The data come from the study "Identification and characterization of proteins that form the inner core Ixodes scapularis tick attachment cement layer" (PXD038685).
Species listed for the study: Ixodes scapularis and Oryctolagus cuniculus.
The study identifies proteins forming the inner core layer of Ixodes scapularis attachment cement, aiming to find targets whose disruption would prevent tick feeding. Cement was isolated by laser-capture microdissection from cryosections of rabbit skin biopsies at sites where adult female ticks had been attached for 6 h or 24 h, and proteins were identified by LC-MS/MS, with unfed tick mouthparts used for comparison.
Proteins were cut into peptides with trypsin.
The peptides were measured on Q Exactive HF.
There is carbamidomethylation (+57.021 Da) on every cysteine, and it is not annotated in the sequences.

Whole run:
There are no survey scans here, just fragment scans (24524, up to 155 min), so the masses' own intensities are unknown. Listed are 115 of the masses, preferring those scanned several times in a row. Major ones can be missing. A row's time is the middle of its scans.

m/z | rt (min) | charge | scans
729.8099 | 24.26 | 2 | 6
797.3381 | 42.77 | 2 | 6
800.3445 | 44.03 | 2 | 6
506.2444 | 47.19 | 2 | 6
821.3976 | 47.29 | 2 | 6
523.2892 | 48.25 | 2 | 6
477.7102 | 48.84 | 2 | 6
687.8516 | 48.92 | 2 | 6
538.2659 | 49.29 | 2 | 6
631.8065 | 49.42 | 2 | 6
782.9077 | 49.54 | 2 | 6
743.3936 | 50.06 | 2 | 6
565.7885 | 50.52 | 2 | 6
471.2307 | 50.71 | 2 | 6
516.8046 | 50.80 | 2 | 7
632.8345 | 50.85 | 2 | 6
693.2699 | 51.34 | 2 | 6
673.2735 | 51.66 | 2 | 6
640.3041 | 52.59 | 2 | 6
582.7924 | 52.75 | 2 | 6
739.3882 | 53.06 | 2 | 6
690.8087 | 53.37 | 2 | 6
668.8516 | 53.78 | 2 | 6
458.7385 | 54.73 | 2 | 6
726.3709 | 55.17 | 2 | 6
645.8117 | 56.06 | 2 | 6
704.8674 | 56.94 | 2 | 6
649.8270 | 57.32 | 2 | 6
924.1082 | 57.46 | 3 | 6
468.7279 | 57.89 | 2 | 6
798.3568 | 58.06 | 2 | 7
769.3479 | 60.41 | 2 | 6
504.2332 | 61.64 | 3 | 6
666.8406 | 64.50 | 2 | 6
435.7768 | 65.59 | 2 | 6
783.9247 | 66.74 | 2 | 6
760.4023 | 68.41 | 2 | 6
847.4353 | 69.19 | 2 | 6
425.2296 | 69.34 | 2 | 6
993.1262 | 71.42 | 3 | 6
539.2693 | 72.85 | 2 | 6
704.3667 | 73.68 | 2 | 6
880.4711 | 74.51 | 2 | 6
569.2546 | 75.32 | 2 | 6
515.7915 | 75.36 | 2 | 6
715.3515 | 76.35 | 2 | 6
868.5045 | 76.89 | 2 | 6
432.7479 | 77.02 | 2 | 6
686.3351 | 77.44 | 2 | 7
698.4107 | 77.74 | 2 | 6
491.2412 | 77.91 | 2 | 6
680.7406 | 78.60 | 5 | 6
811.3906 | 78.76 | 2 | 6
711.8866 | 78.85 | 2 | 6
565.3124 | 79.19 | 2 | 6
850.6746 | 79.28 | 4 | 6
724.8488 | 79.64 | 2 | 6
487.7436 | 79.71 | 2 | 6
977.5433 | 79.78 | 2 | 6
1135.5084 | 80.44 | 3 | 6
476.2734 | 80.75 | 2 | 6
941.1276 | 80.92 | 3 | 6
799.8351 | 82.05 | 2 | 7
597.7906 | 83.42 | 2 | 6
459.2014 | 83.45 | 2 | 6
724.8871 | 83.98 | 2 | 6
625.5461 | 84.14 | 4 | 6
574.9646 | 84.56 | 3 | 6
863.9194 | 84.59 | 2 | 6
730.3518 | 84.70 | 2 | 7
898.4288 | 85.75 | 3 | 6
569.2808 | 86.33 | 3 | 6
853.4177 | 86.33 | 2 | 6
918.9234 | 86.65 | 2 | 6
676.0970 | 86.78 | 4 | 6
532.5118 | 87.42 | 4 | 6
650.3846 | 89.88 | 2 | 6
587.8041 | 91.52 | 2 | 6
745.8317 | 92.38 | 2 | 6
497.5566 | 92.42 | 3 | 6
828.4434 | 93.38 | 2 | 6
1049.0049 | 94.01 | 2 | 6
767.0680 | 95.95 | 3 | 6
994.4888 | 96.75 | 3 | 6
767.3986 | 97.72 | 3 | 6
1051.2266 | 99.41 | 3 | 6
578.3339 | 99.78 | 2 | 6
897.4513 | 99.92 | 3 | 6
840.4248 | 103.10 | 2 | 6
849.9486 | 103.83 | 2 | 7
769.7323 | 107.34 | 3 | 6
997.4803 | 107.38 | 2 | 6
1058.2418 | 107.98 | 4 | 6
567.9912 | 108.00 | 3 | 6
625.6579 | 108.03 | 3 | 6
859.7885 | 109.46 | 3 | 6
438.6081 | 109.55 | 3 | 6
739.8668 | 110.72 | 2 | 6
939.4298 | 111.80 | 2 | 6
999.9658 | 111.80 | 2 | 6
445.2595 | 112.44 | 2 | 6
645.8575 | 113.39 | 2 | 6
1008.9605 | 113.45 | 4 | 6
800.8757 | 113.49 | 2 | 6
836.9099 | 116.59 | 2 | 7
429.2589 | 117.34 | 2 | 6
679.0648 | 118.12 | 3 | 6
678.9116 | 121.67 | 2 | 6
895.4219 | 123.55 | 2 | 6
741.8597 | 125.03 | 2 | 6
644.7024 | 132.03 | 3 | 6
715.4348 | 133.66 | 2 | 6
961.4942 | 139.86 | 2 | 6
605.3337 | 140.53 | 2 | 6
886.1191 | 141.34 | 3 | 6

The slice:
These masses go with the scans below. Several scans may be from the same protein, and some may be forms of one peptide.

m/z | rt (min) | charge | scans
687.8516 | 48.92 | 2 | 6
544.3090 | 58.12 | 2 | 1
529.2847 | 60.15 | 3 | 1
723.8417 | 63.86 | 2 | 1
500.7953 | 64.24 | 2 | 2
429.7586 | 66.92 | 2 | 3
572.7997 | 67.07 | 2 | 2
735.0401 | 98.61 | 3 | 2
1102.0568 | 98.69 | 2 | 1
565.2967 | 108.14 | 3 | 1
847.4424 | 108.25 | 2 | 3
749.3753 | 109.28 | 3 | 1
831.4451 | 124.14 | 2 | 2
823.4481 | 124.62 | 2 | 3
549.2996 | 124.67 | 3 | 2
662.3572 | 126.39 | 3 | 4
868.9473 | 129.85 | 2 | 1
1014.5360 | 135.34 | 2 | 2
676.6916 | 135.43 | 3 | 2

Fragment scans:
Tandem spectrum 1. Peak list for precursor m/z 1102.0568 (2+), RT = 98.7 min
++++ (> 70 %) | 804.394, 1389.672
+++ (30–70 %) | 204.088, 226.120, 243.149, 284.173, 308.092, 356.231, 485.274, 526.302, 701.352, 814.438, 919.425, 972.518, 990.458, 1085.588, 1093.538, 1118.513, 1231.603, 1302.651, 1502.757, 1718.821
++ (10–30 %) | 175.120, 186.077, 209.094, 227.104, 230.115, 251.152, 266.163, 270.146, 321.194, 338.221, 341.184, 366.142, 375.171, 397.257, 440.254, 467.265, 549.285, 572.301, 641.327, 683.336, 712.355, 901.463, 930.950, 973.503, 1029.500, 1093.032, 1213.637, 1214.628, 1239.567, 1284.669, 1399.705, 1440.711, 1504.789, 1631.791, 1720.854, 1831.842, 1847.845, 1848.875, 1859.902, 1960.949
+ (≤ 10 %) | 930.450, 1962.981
Leading candidate: NKLESELSALQADYDELHK (0.99)
Source protein: Putative myosin class ii heavy chain (A0A4D5RJP2)
Assigned peaks: 226.120: b2-NH3, 243.149: b2, 251.152: LH internal, 266.163: y2-H2O, 284.173: y2, 338.221: b3-H2O, 356.231: b3, 397.257: y3, 467.265: b4-H2O, 485.274: b4, 526.302: y4, 572.301: b5, 641.327: y5, 683.336: b6-H2O, 701.352: b6, 804.394: y6, 814.438: b7, 901.463: b8, 919.425: y7, 972.518: b9, 990.458: y8, 1085.588: b10, 1093.032: prec-H2O(2+), 1093.538: prec-NH3(2+), 1118.513: y9, 1213.637: b11, 1231.603: y10, 1284.669: b12, 1302.651: y11, 1389.672: y12, 1399.705: b13, 1502.757: y13, 1631.791: y14, 1718.821: y15, 1847.845: y16, 1960.949: y17

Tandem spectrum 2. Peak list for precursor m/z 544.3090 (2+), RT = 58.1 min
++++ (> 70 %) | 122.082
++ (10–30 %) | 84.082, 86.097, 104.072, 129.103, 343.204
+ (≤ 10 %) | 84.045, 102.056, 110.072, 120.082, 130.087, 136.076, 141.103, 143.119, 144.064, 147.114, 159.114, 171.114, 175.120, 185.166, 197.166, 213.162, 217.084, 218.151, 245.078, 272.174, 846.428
Leading candidate: KLVDDLADAK (0.90)
Source protein: Putative myosin class ii heavy chain (A0A4D5RJP2)
Assigned peaks: 84.082: imm. K-NH3, 86.097: imm. L/I, 129.103: y1-H2O, 130.087: y1-NH3, 147.114: y1, 218.151: y2, 846.428: y8

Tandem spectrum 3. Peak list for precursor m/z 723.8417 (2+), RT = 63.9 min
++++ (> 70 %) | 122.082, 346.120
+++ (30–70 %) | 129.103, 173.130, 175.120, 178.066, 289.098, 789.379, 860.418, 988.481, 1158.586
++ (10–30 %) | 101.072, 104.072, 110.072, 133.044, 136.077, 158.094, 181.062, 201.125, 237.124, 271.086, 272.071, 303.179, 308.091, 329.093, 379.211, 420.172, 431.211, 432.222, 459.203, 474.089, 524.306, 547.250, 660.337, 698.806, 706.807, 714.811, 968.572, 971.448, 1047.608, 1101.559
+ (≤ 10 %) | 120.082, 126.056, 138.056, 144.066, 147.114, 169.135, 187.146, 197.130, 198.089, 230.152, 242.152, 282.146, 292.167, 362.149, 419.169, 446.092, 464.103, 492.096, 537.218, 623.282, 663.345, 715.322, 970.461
Leading candidate: CQGLQAELDEQR (0.99)
Source protein: Putative myosin class ii heavy chain (A0A4D5RJP2)
Assigned peaks: 101.072: imm. Q, 133.044: a1, 158.094: y1-NH3, 175.120: y1, 242.152: LQ internal, 271.086: b2-H2O, 272.071: b2-NH3, 289.098: b2, 303.179: y2, 329.093: b3-NH3, 346.120: b3, 431.211: a4, 432.222: y3, 459.203: b4, 547.250: y4, 660.337: y5, 715.322: prec-NH3(2+), 789.379: y6, 860.418: y7, 970.461: y8-H2O, 971.448: y8-NH3, 988.481: y8, 1101.559: y9, 1158.586: y10

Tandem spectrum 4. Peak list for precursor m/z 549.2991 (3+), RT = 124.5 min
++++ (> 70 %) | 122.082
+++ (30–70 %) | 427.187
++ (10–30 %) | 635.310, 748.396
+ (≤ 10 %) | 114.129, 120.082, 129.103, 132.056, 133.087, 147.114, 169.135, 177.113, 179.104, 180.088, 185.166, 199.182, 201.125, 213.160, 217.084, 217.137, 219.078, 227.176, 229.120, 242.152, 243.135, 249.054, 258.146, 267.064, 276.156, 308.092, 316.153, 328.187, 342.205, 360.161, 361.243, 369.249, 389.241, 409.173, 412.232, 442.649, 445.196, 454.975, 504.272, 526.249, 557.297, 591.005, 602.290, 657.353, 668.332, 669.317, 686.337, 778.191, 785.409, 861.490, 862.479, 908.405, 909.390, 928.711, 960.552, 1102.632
Leading candidate: LQSEVEVLIMDLEK (0.99)
Source protein: Putative myosin class ii heavy chain (A0A4D5RJP2)
Assigned peaks: 129.103: y1-H2O, 147.114: y1, 242.152: b2, 258.146: y2-H2O, 276.156: y2, 316.153: SEV internal, 328.187: VEV internal, 342.205: EVL internal, 360.161: IMD internal, 389.241: y3, 445.196: SEVE internal, 504.272: y4, 557.297: b5, 635.310: y5, 668.332: b6-H2O, 669.317: b6-NH3, 686.337: b6, 748.396: y6, 785.409: b7, 861.490: y7, 960.552: y8

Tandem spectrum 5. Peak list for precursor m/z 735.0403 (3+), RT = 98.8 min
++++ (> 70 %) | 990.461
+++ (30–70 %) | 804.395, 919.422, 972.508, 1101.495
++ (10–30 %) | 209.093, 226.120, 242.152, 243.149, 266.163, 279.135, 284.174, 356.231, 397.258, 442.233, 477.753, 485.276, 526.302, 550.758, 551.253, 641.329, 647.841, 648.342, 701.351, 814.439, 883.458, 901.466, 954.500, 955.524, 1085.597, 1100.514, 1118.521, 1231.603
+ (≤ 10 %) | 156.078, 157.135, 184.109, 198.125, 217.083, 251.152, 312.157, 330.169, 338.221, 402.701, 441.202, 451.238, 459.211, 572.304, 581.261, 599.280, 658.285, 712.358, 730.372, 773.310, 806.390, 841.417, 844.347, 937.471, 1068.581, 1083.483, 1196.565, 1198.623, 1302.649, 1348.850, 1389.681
Same neutral mass as scan 1, in a different charge state and at about the same time. Recurring here: scan 1's y5, y6, y7, y8, y9, y10, y11 and y12.
Leading candidate: NKLESELSALQADYDELHK (0.99)
Source protein: Putative myosin class ii heavy chain (A0A4D5RJP2)
Assigned peaks: 217.083: ES internal, 226.120: b2-NH3, 242.152: LQ internal, 243.149: b2, 251.152: LH internal, 266.163: y2-H2O, 284.174: y2, 312.157: LES-H2O internal, 330.169: LES internal, 338.221: b3-H2O, 356.231: b3, 397.258: y3, 402.701: y6(2+), 442.233: b8-H2O(2+), 451.238: b8(2+), 459.211: LESE internal, 477.753: b9-H2O(2+), 485.276: b4, 526.302: y4, 550.758: y9-H2O(2+), 551.253: y9-NH3(2+), 572.304: b5, 641.329: y5, 701.351: b6, 804.395: y6, 814.439: b7, 883.458: b8-H2O, 901.466: b8, 919.422: y7, 954.500: b9-H2O, 972.508: b9, 990.461: y8, 1085.597: b10, 1100.514: y9-H2O, 1101.495: y9-NH3, 1118.521: y9, 1231.603: y10, 1302.649: y11, 1389.681: y12

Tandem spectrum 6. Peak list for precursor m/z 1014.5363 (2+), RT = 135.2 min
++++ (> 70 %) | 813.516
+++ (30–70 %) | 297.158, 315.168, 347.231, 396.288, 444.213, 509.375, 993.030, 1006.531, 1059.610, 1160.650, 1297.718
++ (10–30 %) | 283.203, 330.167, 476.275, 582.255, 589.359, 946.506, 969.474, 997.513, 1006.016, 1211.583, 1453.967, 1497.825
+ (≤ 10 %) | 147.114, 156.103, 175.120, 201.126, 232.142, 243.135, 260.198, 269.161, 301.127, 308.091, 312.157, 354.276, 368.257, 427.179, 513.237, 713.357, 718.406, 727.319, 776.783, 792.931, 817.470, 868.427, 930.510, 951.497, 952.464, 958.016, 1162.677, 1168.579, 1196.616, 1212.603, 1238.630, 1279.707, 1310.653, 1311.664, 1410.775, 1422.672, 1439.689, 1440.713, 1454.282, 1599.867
Leading candidate: [Carbamyl]-ASLESSLHTLEVEIESLK (0.80)
Source protein: Putative myosin class ii heavy chain (A0A4D5RJP2), if the peptide is right
Assigned peaks: 147.114: y1, 201.126: SL internal, 243.135: LE internal, 260.198: y2, 297.158: b3-H2O, 312.157: SLE-H2O internal, 315.168: b3, 330.167: SLE internal, 347.231: y3, 444.213: b4, 476.275: y4, 513.237: b5-H2O, 589.359: y5, 713.357: b7-H2O, 718.406: y6, 792.931: y14(2+), 817.470: y7, 868.427: b8, 946.506: y8, 969.474: b9, 1006.016: prec-NH3(2+), 1059.610: y9, 1160.650: y10, 1211.583: b11, 1279.707: y11-H2O, 1297.718: y11, 1310.653: b12, 1311.664: b12 13C, 1410.775: y12, 1439.689: b13, 1497.825: y13

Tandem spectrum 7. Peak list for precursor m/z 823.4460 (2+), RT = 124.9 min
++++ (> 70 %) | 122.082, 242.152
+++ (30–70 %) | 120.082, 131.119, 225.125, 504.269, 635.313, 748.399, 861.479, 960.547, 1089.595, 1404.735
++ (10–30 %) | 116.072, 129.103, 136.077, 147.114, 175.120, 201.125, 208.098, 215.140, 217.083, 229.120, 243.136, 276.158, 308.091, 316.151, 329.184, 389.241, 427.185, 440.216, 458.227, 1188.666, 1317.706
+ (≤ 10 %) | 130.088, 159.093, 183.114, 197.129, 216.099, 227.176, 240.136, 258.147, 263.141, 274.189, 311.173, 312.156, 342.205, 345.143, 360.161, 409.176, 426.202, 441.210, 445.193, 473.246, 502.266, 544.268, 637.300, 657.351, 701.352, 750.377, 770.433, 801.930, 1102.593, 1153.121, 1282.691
The same neutral mass as scan 4, at another charge and at about the same time. Shared peaks include that scan's y1, y2, y3, y4, y5, y6, y7 and y8.
Leading candidate: LQSEVEVLIMDLEK (0.99)
Source protein: Putative myosin class ii heavy chain (A0A4D5RJP2)
Assigned peaks: 129.103: y1-H2O, 130.088: y1-NH3, 147.114: y1, 201.125: EV-CO internal, 215.140: LE-CO internal, 216.099: QS internal, 217.083: SE internal, 225.125: b2-NH3, 227.176: LI internal, 229.120: EV internal, 242.152: b2, 243.136: LE internal, 258.147: y2-H2O, 276.158: y2, 311.173: b3-H2O, 312.156: b3-NH3, 316.151: SEV internal, 329.184: b3, 342.205: EVL internal, 345.143: QSE internal, 360.161: IMD internal, 389.241: y3, 440.216: b4-H2O, 445.193: SEVE internal, 458.227: b4, 473.246: LIMD internal, 504.269: y4, 635.313: y5, 748.399: y6, 861.479: y7, 960.547: y8, 1089.595: y9, 1188.666: y10, 1317.706: y11, 1404.735: y12

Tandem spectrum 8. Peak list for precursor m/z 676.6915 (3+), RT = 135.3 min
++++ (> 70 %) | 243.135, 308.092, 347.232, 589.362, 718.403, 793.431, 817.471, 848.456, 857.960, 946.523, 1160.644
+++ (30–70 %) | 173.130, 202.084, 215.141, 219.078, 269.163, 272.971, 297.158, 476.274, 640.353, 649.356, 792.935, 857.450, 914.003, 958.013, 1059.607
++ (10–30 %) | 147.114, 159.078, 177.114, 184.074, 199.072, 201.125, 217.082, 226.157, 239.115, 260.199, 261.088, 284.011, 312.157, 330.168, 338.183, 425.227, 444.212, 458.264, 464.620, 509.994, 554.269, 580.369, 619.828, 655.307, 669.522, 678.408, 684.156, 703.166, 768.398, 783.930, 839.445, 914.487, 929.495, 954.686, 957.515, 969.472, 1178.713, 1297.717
Leading candidate: [Carbamyl]-ASLESSLHTLEVEIESLK (0.80)
Source protein: Putative myosin class ii heavy chain (A0A4D5RJP2), if the peptide is right
Assigned peaks: 147.114: y1, 173.130: SL-CO internal, 184.074: b2-H2O, 199.072: ES-H2O internal, 201.125: SL internal, 202.084: b2, 215.141: TL internal, 217.082: ES internal, 239.115: HT internal, 243.135: LE internal, 260.199: y2, 297.158: b3-H2O, 312.157: SLE-H2O internal, 330.168: SLE internal, 338.183: SLH internal, 347.232: y3, 444.212: b4, 458.264: y4-H2O, 476.274: y4, 589.362: y5, 640.353: y11-H2O(2+), 649.356: y11(2+), 718.403: y6, 783.930: y14-H2O(2+), 792.935: y14(2+), 793.431: y14(2+) 13C, 817.471: y7, 848.456: y15-H2O(2+), 857.450: y15(2+), 914.003: y16(2+), 929.495: y8-NH3, 946.523: y8, 957.515: y17(2+), 969.472: b9, 1059.607: y9, 1160.644: y10, 1297.717: y11

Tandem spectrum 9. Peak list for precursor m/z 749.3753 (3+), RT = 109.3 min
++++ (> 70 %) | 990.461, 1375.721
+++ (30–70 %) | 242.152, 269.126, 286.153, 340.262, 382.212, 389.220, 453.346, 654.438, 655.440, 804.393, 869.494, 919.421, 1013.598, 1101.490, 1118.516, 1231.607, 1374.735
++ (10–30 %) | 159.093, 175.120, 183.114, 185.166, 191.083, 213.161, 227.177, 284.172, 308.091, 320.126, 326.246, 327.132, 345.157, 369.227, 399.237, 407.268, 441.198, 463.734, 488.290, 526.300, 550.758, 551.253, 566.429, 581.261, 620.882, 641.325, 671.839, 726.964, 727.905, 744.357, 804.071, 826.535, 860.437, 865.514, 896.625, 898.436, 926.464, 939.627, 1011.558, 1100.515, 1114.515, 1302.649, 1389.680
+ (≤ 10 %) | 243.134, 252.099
Compared with scan 5, this peptide measures about 43.01 Da heavier. Shared peaks include scan 5's y5, y6, y7, y8, y9, y10, y11 and y12. Shifted by that mass: that scan's b2 to 286.153, b3 to 399.237, b6 to 744.357.
Leading candidate: NK[Carbamyl]LESELSALQADYDELHK (0.55); else [Carbamyl]-NKLESELSALQADYDELHK (0.35)
The doubt is over which residue is modified.
Source protein: Putative myosin class ii heavy chain (A0A4D5RJP2)
Assigned peaks for the leading candidate: 269.126: b2-NH3, 284.172: y2, 286.153: b2, 382.212: b3-NH3, 399.237: b3, 463.734: b8-H2O(2+), 526.300: y4, 550.758: y9-H2O(2+), 551.253: y9-NH3(2+), 641.325: y5, 744.357: b6, 804.393: y6, 919.421: y7, 926.464: b8-H2O, 990.461: y8, 1100.515: y9-H2O, 1101.490: y9-NH3, 1118.516: y9, 1231.607: y10, 1302.649: y11, 1389.680: y12

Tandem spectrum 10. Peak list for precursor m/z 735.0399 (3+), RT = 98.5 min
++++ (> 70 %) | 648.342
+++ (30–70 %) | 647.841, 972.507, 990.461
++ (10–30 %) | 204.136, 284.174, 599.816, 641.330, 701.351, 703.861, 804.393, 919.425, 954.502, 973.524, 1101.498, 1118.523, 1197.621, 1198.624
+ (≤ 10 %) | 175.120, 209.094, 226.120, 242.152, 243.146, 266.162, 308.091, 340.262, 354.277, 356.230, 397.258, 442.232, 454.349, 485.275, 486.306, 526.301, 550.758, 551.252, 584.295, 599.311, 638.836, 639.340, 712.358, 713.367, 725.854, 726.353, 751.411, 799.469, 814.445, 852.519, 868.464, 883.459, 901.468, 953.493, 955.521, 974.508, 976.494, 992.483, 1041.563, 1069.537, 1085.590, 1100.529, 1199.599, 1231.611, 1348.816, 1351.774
The same neutral mass as scan 1, in a different charge state and at about the same time. Shared peaks include that scan's y3, y4, y5, y6, y7, y8, y9 and y10.
Leading candidate: NKLESELSALQADYDELHK (0.99)
Source protein: Putative myosin class ii heavy chain (A0A4D5RJP2)
Assigned peaks: 226.120: b2-NH3, 242.152: LQ internal, 243.146: b2, 266.162: y2-H2O, 284.174: y2, 356.230: b3, 397.258: y3, 442.232: b8-H2O(2+), 485.275: b4, 526.301: y4, 550.758: y9-H2O(2+), 551.252: y9-NH3(2+), 641.330: y5, 701.351: b6, 804.393: y6, 814.445: b7, 883.459: b8-H2O, 901.468: b8, 919.425: y7, 954.502: b9-H2O, 972.507: b9, 990.461: y8, 1085.590: b10, 1101.498: y9-NH3, 1118.523: y9, 1231.611: y10

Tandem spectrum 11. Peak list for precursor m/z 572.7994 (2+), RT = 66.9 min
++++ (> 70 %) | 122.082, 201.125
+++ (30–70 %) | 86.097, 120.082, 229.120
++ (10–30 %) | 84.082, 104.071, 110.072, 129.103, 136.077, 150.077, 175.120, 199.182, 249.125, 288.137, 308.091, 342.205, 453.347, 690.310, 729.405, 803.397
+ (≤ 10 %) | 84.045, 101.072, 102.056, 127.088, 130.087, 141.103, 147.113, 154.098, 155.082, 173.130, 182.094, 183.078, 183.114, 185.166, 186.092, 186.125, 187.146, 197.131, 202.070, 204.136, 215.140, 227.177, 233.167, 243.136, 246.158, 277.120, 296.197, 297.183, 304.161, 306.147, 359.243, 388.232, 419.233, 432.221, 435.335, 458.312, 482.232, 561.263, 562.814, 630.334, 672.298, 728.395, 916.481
Leading candidate: DILIEEQER (0.99)
Source protein: Putative myosin class ii heavy chain (A0A4D5RJP2)
Assigned peaks: 84.045: imm. E-H2O, 86.097: imm. L/I, 101.072: imm. Q, 102.056: imm. E, 175.120: y1, 199.182: IL-CO internal, 201.125: a2, 215.140: IE-CO internal, 227.177: IL internal, 229.120: b2, 243.136: IE internal, 304.161: y2, 342.205: b3, 432.221: y3, 561.263: y4, 672.298: y5-H2O, 690.310: y5, 803.397: y6, 916.481: y7

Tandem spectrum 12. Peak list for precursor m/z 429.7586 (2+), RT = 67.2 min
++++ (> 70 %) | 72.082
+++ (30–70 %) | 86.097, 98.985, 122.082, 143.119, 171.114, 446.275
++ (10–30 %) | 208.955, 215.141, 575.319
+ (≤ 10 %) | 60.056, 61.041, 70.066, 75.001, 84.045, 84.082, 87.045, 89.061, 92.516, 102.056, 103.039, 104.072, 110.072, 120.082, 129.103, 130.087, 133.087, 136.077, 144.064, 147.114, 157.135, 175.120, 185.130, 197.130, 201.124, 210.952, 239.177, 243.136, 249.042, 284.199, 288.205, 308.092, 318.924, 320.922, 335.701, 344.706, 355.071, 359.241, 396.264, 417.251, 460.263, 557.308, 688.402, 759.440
Leading candidate: VALESALR (0.99)
Source protein: Putative myosin class ii heavy chain (A0A4D5RJP2)
Assigned peaks: 72.082: imm. V, 84.045: imm. E-H2O, 86.097: imm. L/I, 102.056: imm. E, 143.119: a2, 157.135: AL-CO internal, 171.114: b2, 175.120: y1, 185.130: AL internal, 215.141: LE-CO internal, 243.136: LE internal, 284.199: b3, 288.205: y2, 335.701: y6-H2O(2+), 344.706: y6(2+), 359.241: y3, 446.275: y4, 557.308: y5-H2O, 575.319: y5, 688.402: y6, 759.440: y7

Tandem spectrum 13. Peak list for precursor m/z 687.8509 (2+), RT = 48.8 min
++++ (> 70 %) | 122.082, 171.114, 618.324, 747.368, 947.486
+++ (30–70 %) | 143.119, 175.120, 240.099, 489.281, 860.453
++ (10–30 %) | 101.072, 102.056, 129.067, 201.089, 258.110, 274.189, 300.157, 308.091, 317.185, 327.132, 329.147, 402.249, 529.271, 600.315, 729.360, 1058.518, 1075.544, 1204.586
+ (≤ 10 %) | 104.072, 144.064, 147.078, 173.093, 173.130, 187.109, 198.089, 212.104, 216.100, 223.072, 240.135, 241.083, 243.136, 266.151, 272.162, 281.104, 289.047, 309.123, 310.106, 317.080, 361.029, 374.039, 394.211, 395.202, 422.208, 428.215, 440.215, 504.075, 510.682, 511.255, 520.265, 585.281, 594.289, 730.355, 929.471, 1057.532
Leading candidate: VAEQSLEESQVR (0.99)
Source protein: Putative myosin class ii heavy chain (A0A4D5RJP2)
Assigned peaks: 101.072: imm. Q, 102.056: imm. E, 143.119: a2, 171.114: b2, 173.093: AE-CO internal, 175.120: y1, 198.089: QS-H2O internal, 201.089: AE internal, 216.100: QS internal, 240.099: EQ-H2O internal, 243.136: LE internal, 258.110: EQ internal, 272.162: a3, 274.189: y2, 300.157: b3, 329.147: AEQ internal, 402.249: y3, 428.215: b4, 489.281: y4, 529.271: y9-H2O(2+), 594.289: y10-NH3(2+), 600.315: y5-H2O, 618.324: y5, 729.360: y6-H2O, 747.368: y6, 860.453: y7, 929.471: y8-H2O, 947.486: y8, 1057.532: y9-H2O, 1058.518: y9-NH3, 1075.544: y9, 1204.586: y10

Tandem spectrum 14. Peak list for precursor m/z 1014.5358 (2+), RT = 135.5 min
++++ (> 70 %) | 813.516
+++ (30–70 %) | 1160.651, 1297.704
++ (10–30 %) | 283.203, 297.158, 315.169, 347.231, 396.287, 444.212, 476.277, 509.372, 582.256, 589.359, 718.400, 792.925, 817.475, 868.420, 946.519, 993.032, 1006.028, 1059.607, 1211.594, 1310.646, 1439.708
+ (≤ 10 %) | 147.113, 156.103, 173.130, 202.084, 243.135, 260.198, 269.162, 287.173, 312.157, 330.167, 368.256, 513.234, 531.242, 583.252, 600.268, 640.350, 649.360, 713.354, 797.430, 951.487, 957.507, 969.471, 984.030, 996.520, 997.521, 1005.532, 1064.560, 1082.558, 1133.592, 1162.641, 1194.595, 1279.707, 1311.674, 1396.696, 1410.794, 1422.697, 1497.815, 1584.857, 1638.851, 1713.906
Leading candidate: [Carbamyl]-ASLESSLHTLEVEIESLK (0.85)
Source protein: Putative myosin class ii heavy chain (A0A4D5RJP2)
Assigned peaks: 147.113: y1, 202.084: b2, 243.135: LE internal, 260.198: y2, 287.173: a3, 297.158: b3-H2O, 312.157: SLE-H2O internal, 315.169: b3, 330.167: SLE internal, 347.231: y3, 444.212: b4, 476.277: y4, 513.234: b5-H2O, 531.242: b5, 589.359: y5, 600.268: b6-H2O, 640.350: y11-H2O(2+), 649.360: y11(2+), 713.354: b7-H2O, 718.400: y6, 792.925: y14(2+), 817.475: y7, 868.420: b8, 946.519: y8, 957.507: y17(2+), 969.471: b9, 1005.532: prec-H2O(2+), 1006.028: prec-NH3(2+), 1059.607: y9, 1064.560: b10-H2O, 1082.558: b10, 1160.651: y10, 1211.594: b11, 1279.707: y11-H2O, 1297.704: y11, 1310.646: b12, 1410.794: y12, 1439.708: b13, 1497.815: y13, 1584.857: y14, 1713.906: y15

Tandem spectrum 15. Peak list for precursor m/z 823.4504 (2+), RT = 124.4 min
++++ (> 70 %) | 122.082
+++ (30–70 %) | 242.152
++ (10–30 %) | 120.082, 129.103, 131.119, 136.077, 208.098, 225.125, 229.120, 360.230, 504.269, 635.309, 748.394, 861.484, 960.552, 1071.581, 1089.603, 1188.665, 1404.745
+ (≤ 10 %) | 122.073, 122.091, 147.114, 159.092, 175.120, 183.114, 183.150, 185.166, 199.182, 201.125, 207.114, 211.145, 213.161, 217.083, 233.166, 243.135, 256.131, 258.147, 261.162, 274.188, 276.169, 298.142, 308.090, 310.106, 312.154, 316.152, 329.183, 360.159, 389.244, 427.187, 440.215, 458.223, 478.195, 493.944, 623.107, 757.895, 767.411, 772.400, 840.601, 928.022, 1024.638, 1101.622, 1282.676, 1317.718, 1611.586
Same precursor as scan 7. Recurring here: scan 7's y5, y6, y7, y8, y9, y10, y11 and y12.
Leading candidate: LQSEVEVLIMDLEK (0.90)
Source protein: Putative myosin class ii heavy chain (A0A4D5RJP2)
Assigned peaks: 129.103: y1-H2O, 147.114: y1, 185.166: VL-CO internal, 201.125: EV-CO internal, 213.161: VL internal, 217.083: SE internal, 225.125: b2-NH3, 229.120: EV internal, 242.152: b2, 243.135: LE internal, 258.147: y2-H2O, 298.142: SEV-H2O internal, 312.154: b3-NH3, 316.152: SEV internal, 329.183: b3, 360.159: IMD internal, 389.244: y3, 440.215: b4-H2O, 458.223: b4, 504.269: y4, 635.309: y5, 748.394: y6, 757.895: y13-H2O(2+), 767.411: b7-H2O, 861.484: y7, 960.552: y8, 1071.581: y9-H2O, 1089.603: y9, 1188.665: y10, 1317.718: y11, 1404.745: y12

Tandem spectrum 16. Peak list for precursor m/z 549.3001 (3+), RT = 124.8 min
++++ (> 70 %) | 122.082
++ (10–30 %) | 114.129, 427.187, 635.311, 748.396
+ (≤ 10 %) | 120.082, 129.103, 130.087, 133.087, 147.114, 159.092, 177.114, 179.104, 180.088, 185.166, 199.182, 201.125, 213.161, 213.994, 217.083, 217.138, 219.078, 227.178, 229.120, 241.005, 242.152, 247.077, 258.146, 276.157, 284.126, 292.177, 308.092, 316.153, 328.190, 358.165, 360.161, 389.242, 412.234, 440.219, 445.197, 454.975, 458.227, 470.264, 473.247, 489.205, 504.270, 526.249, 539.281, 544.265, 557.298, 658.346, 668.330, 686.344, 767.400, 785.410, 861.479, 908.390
The same neutral mass as scan 7, in a different charge state and at about the same time. Shared peaks include that scan's b4, y1, y2, y3, y4, y5, y6 and y7.
Leading candidate: LQSEVEVLIMDLEK (0.99)
Source protein: Putative myosin class ii heavy chain (A0A4D5RJP2)
Assigned peaks: 129.103: y1-H2O, 130.087: y1-NH3, 147.114: y1, 242.152: b2, 258.146: y2-H2O, 276.157: y2, 316.153: SEV internal, 328.190: VEV internal, 358.165: EVE internal, 360.161: IMD internal, 389.242: y3, 440.219: b4-H2O, 445.197: SEVE internal, 458.227: b4, 473.247: LIMD internal, 489.205: MDLE internal, 504.270: y4, 539.281: b5-H2O, 557.298: b5, 635.311: y5, 658.346: a6, 668.330: b6-H2O, 686.344: b6, 748.396: y6, 767.400: b7-H2O, 785.410: b7, 861.479: y7

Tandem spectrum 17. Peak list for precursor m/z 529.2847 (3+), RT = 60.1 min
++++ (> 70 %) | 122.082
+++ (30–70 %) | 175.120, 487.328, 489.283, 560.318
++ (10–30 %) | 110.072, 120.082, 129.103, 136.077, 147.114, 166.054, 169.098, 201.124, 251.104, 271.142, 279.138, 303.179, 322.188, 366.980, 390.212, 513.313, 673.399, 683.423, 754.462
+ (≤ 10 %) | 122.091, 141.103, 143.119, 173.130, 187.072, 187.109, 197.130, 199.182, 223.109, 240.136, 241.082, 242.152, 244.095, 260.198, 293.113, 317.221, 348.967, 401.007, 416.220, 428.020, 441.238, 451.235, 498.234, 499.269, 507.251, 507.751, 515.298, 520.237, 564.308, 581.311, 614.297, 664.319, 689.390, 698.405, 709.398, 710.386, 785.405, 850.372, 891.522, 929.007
Leading candidate: QLQQTADQLAVSQR (0.99)
Source protein: Putative myosin class ii heavy chain (A0A4D5RJP2)
Assigned peaks: 175.120: y1, 242.152: b2, 303.179: y2, 390.212: y3, 489.283: y4, 560.318: y5, 581.311: b5-H2O, 673.399: y6

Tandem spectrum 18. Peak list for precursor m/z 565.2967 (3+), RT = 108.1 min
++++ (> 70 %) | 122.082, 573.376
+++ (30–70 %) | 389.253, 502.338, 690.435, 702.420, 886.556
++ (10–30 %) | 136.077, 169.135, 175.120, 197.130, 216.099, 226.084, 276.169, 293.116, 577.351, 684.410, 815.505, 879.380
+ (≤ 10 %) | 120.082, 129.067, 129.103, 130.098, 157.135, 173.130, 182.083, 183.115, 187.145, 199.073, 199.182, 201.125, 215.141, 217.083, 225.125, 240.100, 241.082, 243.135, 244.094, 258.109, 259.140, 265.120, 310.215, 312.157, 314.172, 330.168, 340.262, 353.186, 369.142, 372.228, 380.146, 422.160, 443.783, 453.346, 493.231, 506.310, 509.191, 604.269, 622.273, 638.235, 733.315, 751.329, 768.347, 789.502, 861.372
Leading candidate: ISEYEEQLEALLTR (0.99)
Source protein: Putative myosin class ii heavy chain (A0A4D5RJP2)
Assigned peaks: 136.077: imm. Y, 173.130: a2, 175.120: y1, 183.115: b2-H2O, 187.145: LT-CO internal, 197.130: LT-H2O internal, 199.073: SE-H2O internal, 201.125: b2, 215.141: LT internal, 217.083: SE internal, 225.125: LE-H2O internal, 240.100: EQ-H2O internal, 243.135: LE internal, 258.109: EQ internal, 259.140: y2-NH3, 265.120: EY-CO internal, 276.169: y2, 293.116: EY internal, 312.157: b3-H2O, 314.172: LEA internal, 330.168: b3, 372.228: y3-NH3, 380.146: SEY internal, 389.253: y3, 422.160: EYE internal, 493.231: b4, 502.338: y4, 509.191: SEYE internal, 573.376: y5, 604.269: b5-H2O, 622.273: b5, 684.410: y6-H2O, 702.420: y6, 733.315: b6-H2O, 815.505: y7, 861.372: b7-H2O, 879.380: b7

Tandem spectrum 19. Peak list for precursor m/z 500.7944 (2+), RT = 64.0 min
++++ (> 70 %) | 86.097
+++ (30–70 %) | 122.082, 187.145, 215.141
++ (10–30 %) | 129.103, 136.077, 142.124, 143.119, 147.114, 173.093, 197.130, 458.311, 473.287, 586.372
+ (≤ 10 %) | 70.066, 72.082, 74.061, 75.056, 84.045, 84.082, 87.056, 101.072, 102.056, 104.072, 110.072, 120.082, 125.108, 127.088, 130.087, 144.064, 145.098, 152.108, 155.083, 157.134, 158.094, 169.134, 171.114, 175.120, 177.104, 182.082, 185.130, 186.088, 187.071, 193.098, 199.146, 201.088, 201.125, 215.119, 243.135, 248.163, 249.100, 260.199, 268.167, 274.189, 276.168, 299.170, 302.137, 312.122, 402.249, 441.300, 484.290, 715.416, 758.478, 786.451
Leading candidate: LTAELAQVR (0.99)
Source protein: Putative myosin class ii heavy chain (A0A4D5RJP2)
Assigned peaks: 72.082: imm. V, 74.061: imm. T, 84.045: imm. E-H2O, 86.097: imm. L/I, 101.072: imm. Q, 102.056: imm. E, 145.098: TA-CO internal, 155.083: TA-H2O internal, 157.134: LA-CO internal, 158.094: y1-NH3, 173.093: TA internal, 175.120: y1, 185.130: LA internal, 187.145: a2, 197.130: b2-H2O, 201.088: AE internal, 215.141: b2, 243.135: EL internal, 268.167: b3-H2O, 274.189: y2, 302.137: TAE internal, 402.249: y3, 473.287: y4, 586.372: y5, 715.416: y6, 786.451: y7

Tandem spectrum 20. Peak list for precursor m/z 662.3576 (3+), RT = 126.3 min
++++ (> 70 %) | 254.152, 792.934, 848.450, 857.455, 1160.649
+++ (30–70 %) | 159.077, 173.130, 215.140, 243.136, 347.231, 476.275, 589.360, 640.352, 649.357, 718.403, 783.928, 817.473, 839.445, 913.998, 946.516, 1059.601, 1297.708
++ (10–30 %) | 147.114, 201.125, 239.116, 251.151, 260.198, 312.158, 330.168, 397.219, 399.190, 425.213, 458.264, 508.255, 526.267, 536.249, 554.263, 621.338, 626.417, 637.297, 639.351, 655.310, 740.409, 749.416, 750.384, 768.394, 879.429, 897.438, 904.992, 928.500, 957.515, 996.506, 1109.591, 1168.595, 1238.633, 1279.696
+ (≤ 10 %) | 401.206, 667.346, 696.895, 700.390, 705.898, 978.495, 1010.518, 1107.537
Compared with scan 14, the neutral mass is about 43.01 Da lighter. The peaks in common include that scan's y7, y8, y9, y10, y11, y11(2+), y14(2+) and y17(2+). Moved by the same mass: scan 14's b2 to 159.077, b4 to 401.206, b11 to 1168.595.
Leading candidate: ASLESSLHTLEVEIESLK (0.99)
Source protein: Putative myosin class ii heavy chain (A0A4D5RJP2)
Assigned peaks: 147.114: y1, 159.077: b2, 173.130: SL-CO internal, 201.125: SL internal, 215.140: TL internal, 239.116: HT internal, 243.136: LE internal, 251.151: LH internal, 254.152: b3-H2O, 260.198: y2, 312.158: SLE-H2O internal, 330.168: SLE internal, 347.231: y3, 401.206: b4, 458.264: y4-H2O, 476.275: y4, 589.360: y5, 640.352: y11-H2O(2+), 649.357: y11(2+), 696.895: y12-H2O(2+), 700.390: y6-H2O, 705.898: y12(2+), 718.403: y6, 740.409: y13-H2O(2+), 749.416: y13(2+), 783.928: y14-H2O(2+), 792.934: y14(2+), 817.473: y7, 848.450: y15-H2O(2+), 857.455: y15(2+), 904.992: y16-H2O(2+), 913.998: y16(2+), 928.500: y8-H2O, 946.516: y8, 957.515: y17(2+), 1059.601: y9, 1160.649: y10, 1168.595: b11, 1279.696: y11-H2O, 1297.708: y11

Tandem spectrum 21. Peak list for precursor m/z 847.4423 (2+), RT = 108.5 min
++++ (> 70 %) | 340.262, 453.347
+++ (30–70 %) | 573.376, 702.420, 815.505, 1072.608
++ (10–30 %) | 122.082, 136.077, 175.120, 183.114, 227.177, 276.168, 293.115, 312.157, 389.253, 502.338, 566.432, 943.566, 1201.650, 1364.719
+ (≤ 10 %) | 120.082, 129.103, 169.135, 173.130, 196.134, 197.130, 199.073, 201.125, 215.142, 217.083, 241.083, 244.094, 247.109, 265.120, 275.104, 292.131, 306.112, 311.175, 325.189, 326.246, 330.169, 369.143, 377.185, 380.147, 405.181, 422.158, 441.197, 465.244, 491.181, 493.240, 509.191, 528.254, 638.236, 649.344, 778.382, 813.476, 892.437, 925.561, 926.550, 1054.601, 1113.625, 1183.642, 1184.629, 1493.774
Same neutral mass as scan 18, in a different charge state and at about the same time. Shared peaks include scan 18's b3, y1, y2, y3, y4, y5, y6 and y7.
Leading candidate: ISEYEEQLEALLTR (0.99)
Source protein: Putative myosin class ii heavy chain (A0A4D5RJP2)
Assigned peaks: 136.077: imm. Y, 173.130: a2, 175.120: y1, 183.114: b2-H2O, 197.130: LT-H2O internal, 199.073: SE-H2O internal, 201.125: b2, 215.142: LT internal, 217.083: SE internal, 227.177: LL internal, 265.120: EY-CO internal, 275.104: EY-H2O internal, 276.168: y2, 293.115: EY internal, 312.157: b3-H2O, 330.169: b3, 380.147: SEY internal, 389.253: y3, 422.158: EYE internal, 502.338: y4, 509.191: SEYE internal, 573.376: y5, 702.420: y6, 815.505: y7, 925.561: y8-H2O, 943.566: y8, 1054.601: y9-H2O, 1072.608: y9, 1183.642: y10-H2O, 1184.629: y10-NH3, 1201.650: y10, 1364.719: y11

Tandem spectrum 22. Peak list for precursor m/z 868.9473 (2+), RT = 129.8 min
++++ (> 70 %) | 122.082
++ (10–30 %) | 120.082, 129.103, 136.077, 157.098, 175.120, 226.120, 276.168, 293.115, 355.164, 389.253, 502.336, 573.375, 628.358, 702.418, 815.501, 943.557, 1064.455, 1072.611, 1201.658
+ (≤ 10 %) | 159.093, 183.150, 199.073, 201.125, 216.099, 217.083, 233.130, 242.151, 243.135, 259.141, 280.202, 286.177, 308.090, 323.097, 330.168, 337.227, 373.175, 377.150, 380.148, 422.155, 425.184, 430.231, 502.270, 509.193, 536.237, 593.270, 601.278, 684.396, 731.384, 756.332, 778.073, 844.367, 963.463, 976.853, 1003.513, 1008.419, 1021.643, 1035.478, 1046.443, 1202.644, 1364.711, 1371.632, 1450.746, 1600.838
Against scan 21, this peptide measures about 43.01 Da heavier. Shared peaks include that scan's y4, y5, y6, y7, y8, y9, y10 and y11. Shifted by that mass: that scan's b3 to 373.175.
Leading candidate: [Carbamyl]-ISEYEEQLEALLTR (0.85)
Source protein: Putative myosin class ii heavy chain (A0A4D5RJP2)
Assigned peaks: 129.103: a1, 136.077: imm. Y, 157.098: b1, 175.120: y1, 199.073: SE-H2O internal, 217.083: SE internal, 226.120: b2-H2O, 242.151: QL internal, 243.135: LE internal, 259.141: y2-NH3, 276.168: y2, 293.115: EY internal, 355.164: b3-H2O, 373.175: b3, 380.148: SEY internal, 389.253: y3, 422.155: EYE internal, 502.336: y4, 509.193: SEYE internal, 536.237: b4, 573.375: y5, 702.418: y6, 815.501: y7, 943.557: y8, 1035.478: b8, 1072.611: y9, 1201.658: y10, 1364.711: y11

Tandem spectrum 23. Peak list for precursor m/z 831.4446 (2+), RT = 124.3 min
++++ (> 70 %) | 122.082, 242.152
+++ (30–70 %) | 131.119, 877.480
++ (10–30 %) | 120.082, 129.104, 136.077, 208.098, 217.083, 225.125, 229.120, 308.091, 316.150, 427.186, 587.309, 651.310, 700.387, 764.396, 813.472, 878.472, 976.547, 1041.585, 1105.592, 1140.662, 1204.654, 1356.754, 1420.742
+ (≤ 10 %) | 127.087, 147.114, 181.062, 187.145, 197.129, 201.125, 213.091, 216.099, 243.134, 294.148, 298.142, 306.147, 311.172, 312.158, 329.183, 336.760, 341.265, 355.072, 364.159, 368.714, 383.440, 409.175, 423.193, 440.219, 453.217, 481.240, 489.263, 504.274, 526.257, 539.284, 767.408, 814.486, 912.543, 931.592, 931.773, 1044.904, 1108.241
Compared with scan 15, the neutral mass is about 15.99 Da heavier. Shared peaks include scan 15's b2, b3, y1 and y4. Moved by the same mass: scan 15's y5 to 651.310, y6 to 764.396, y7 to 877.480, y8 to 976.547, y9 to 1105.592.
Leading candidate: LQSEVEVLIM[Oxidation]DLEK (0.99)
Source protein: Putative myosin class ii heavy chain (A0A4D5RJP2)
Assigned peaks: 129.104: y1-H2O, 147.114: y1, 225.125: b2-NH3, 242.152: b2, 311.172: b3-H2O, 312.158: b3-NH3, 329.183: b3, 440.219: b4-H2O, 504.274: y4, 539.284: b5-H2O, 587.309: y5-CH4SO, 651.310: y5, 764.396: y6, 767.408: b7-H2O, 877.480: y7, 976.547: y8, 1105.592: y9, 1140.662: y10-CH4SO, 1204.654: y10, 1420.742: y12

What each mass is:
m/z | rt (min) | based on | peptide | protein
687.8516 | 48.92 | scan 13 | VAEQSLEESQVR | Putative myosin class ii heavy chain (A0A4D5RJP2)
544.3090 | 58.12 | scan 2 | KLVDDLADAK | Putative myosin class ii heavy chain (A0A4D5RJP2)
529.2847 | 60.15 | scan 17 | QLQQTADQLAVSQR | Putative myosin class ii heavy chain (A0A4D5RJP2)
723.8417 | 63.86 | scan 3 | CQGLQAELDEQR | Putative myosin class ii heavy chain (A0A4D5RJP2)
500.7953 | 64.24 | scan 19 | LTAELAQVR | Putative myosin class ii heavy chain (A0A4D5RJP2)
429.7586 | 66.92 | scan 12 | VALESALR | Putative myosin class ii heavy chain (A0A4D5RJP2)
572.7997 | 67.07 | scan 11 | DILIEEQER | Putative myosin class ii heavy chain (A0A4D5RJP2)
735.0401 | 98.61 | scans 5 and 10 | NKLESELSALQADYDELHK | Putative myosin class ii heavy chain (A0A4D5RJP2)
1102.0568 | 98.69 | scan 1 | NKLESELSALQADYDELHK | Putative myosin class ii heavy chain (A0A4D5RJP2)
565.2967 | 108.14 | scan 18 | ISEYEEQLEALLTR | Putative myosin class ii heavy chain (A0A4D5RJP2)
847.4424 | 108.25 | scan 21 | ISEYEEQLEALLTR | Putative myosin class ii heavy chain (A0A4D5RJP2)
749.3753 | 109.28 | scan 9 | NK[Carbamyl]LESELSALQADYDELHK (site uncertain) | Putative myosin class ii heavy chain (A0A4D5RJP2)
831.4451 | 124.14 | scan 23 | LQSEVEVLIM[Oxidation]DLEK | Putative myosin class ii heavy chain (A0A4D5RJP2)
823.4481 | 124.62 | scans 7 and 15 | LQSEVEVLIMDLEK | Putative myosin class ii heavy chain (A0A4D5RJP2)
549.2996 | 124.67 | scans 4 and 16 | LQSEVEVLIMDLEK | Putative myosin class ii heavy chain (A0A4D5RJP2)
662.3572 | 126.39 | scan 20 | ASLESSLHTLEVEIESLK | Putative myosin class ii heavy chain (A0A4D5RJP2)
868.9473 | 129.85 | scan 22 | [Carbamyl]-ISEYEEQLEALLTR | Putative myosin class ii heavy chain (A0A4D5RJP2)
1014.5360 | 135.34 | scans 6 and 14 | [Carbamyl]-ASLESSLHTLEVEIESLK | Putative myosin class ii heavy chain (A0A4D5RJP2)
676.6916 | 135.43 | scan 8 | [Carbamyl]-ASLESSLHTLEVEIESLK (uncertain) | Putative myosin class ii heavy chain (A0A4D5RJP2), if the peptide is right

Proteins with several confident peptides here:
- Scans 1, 2, 3, 4, 5, 7, 9, 10, 11, 12, 13, 14, 15, 16, 17, 18, 19, 20, 21, 22 and 23: 11 peptides of Putative myosin class ii heavy chain (A0A4D5RJP2). These scans cover residues 249-266, 319-332, 343-356, 426-435, 483-491, 586-599, 601-620, 624-635, 651-669 and 690-698 of its 873 residues. Scans 6 and 8 may belong here too.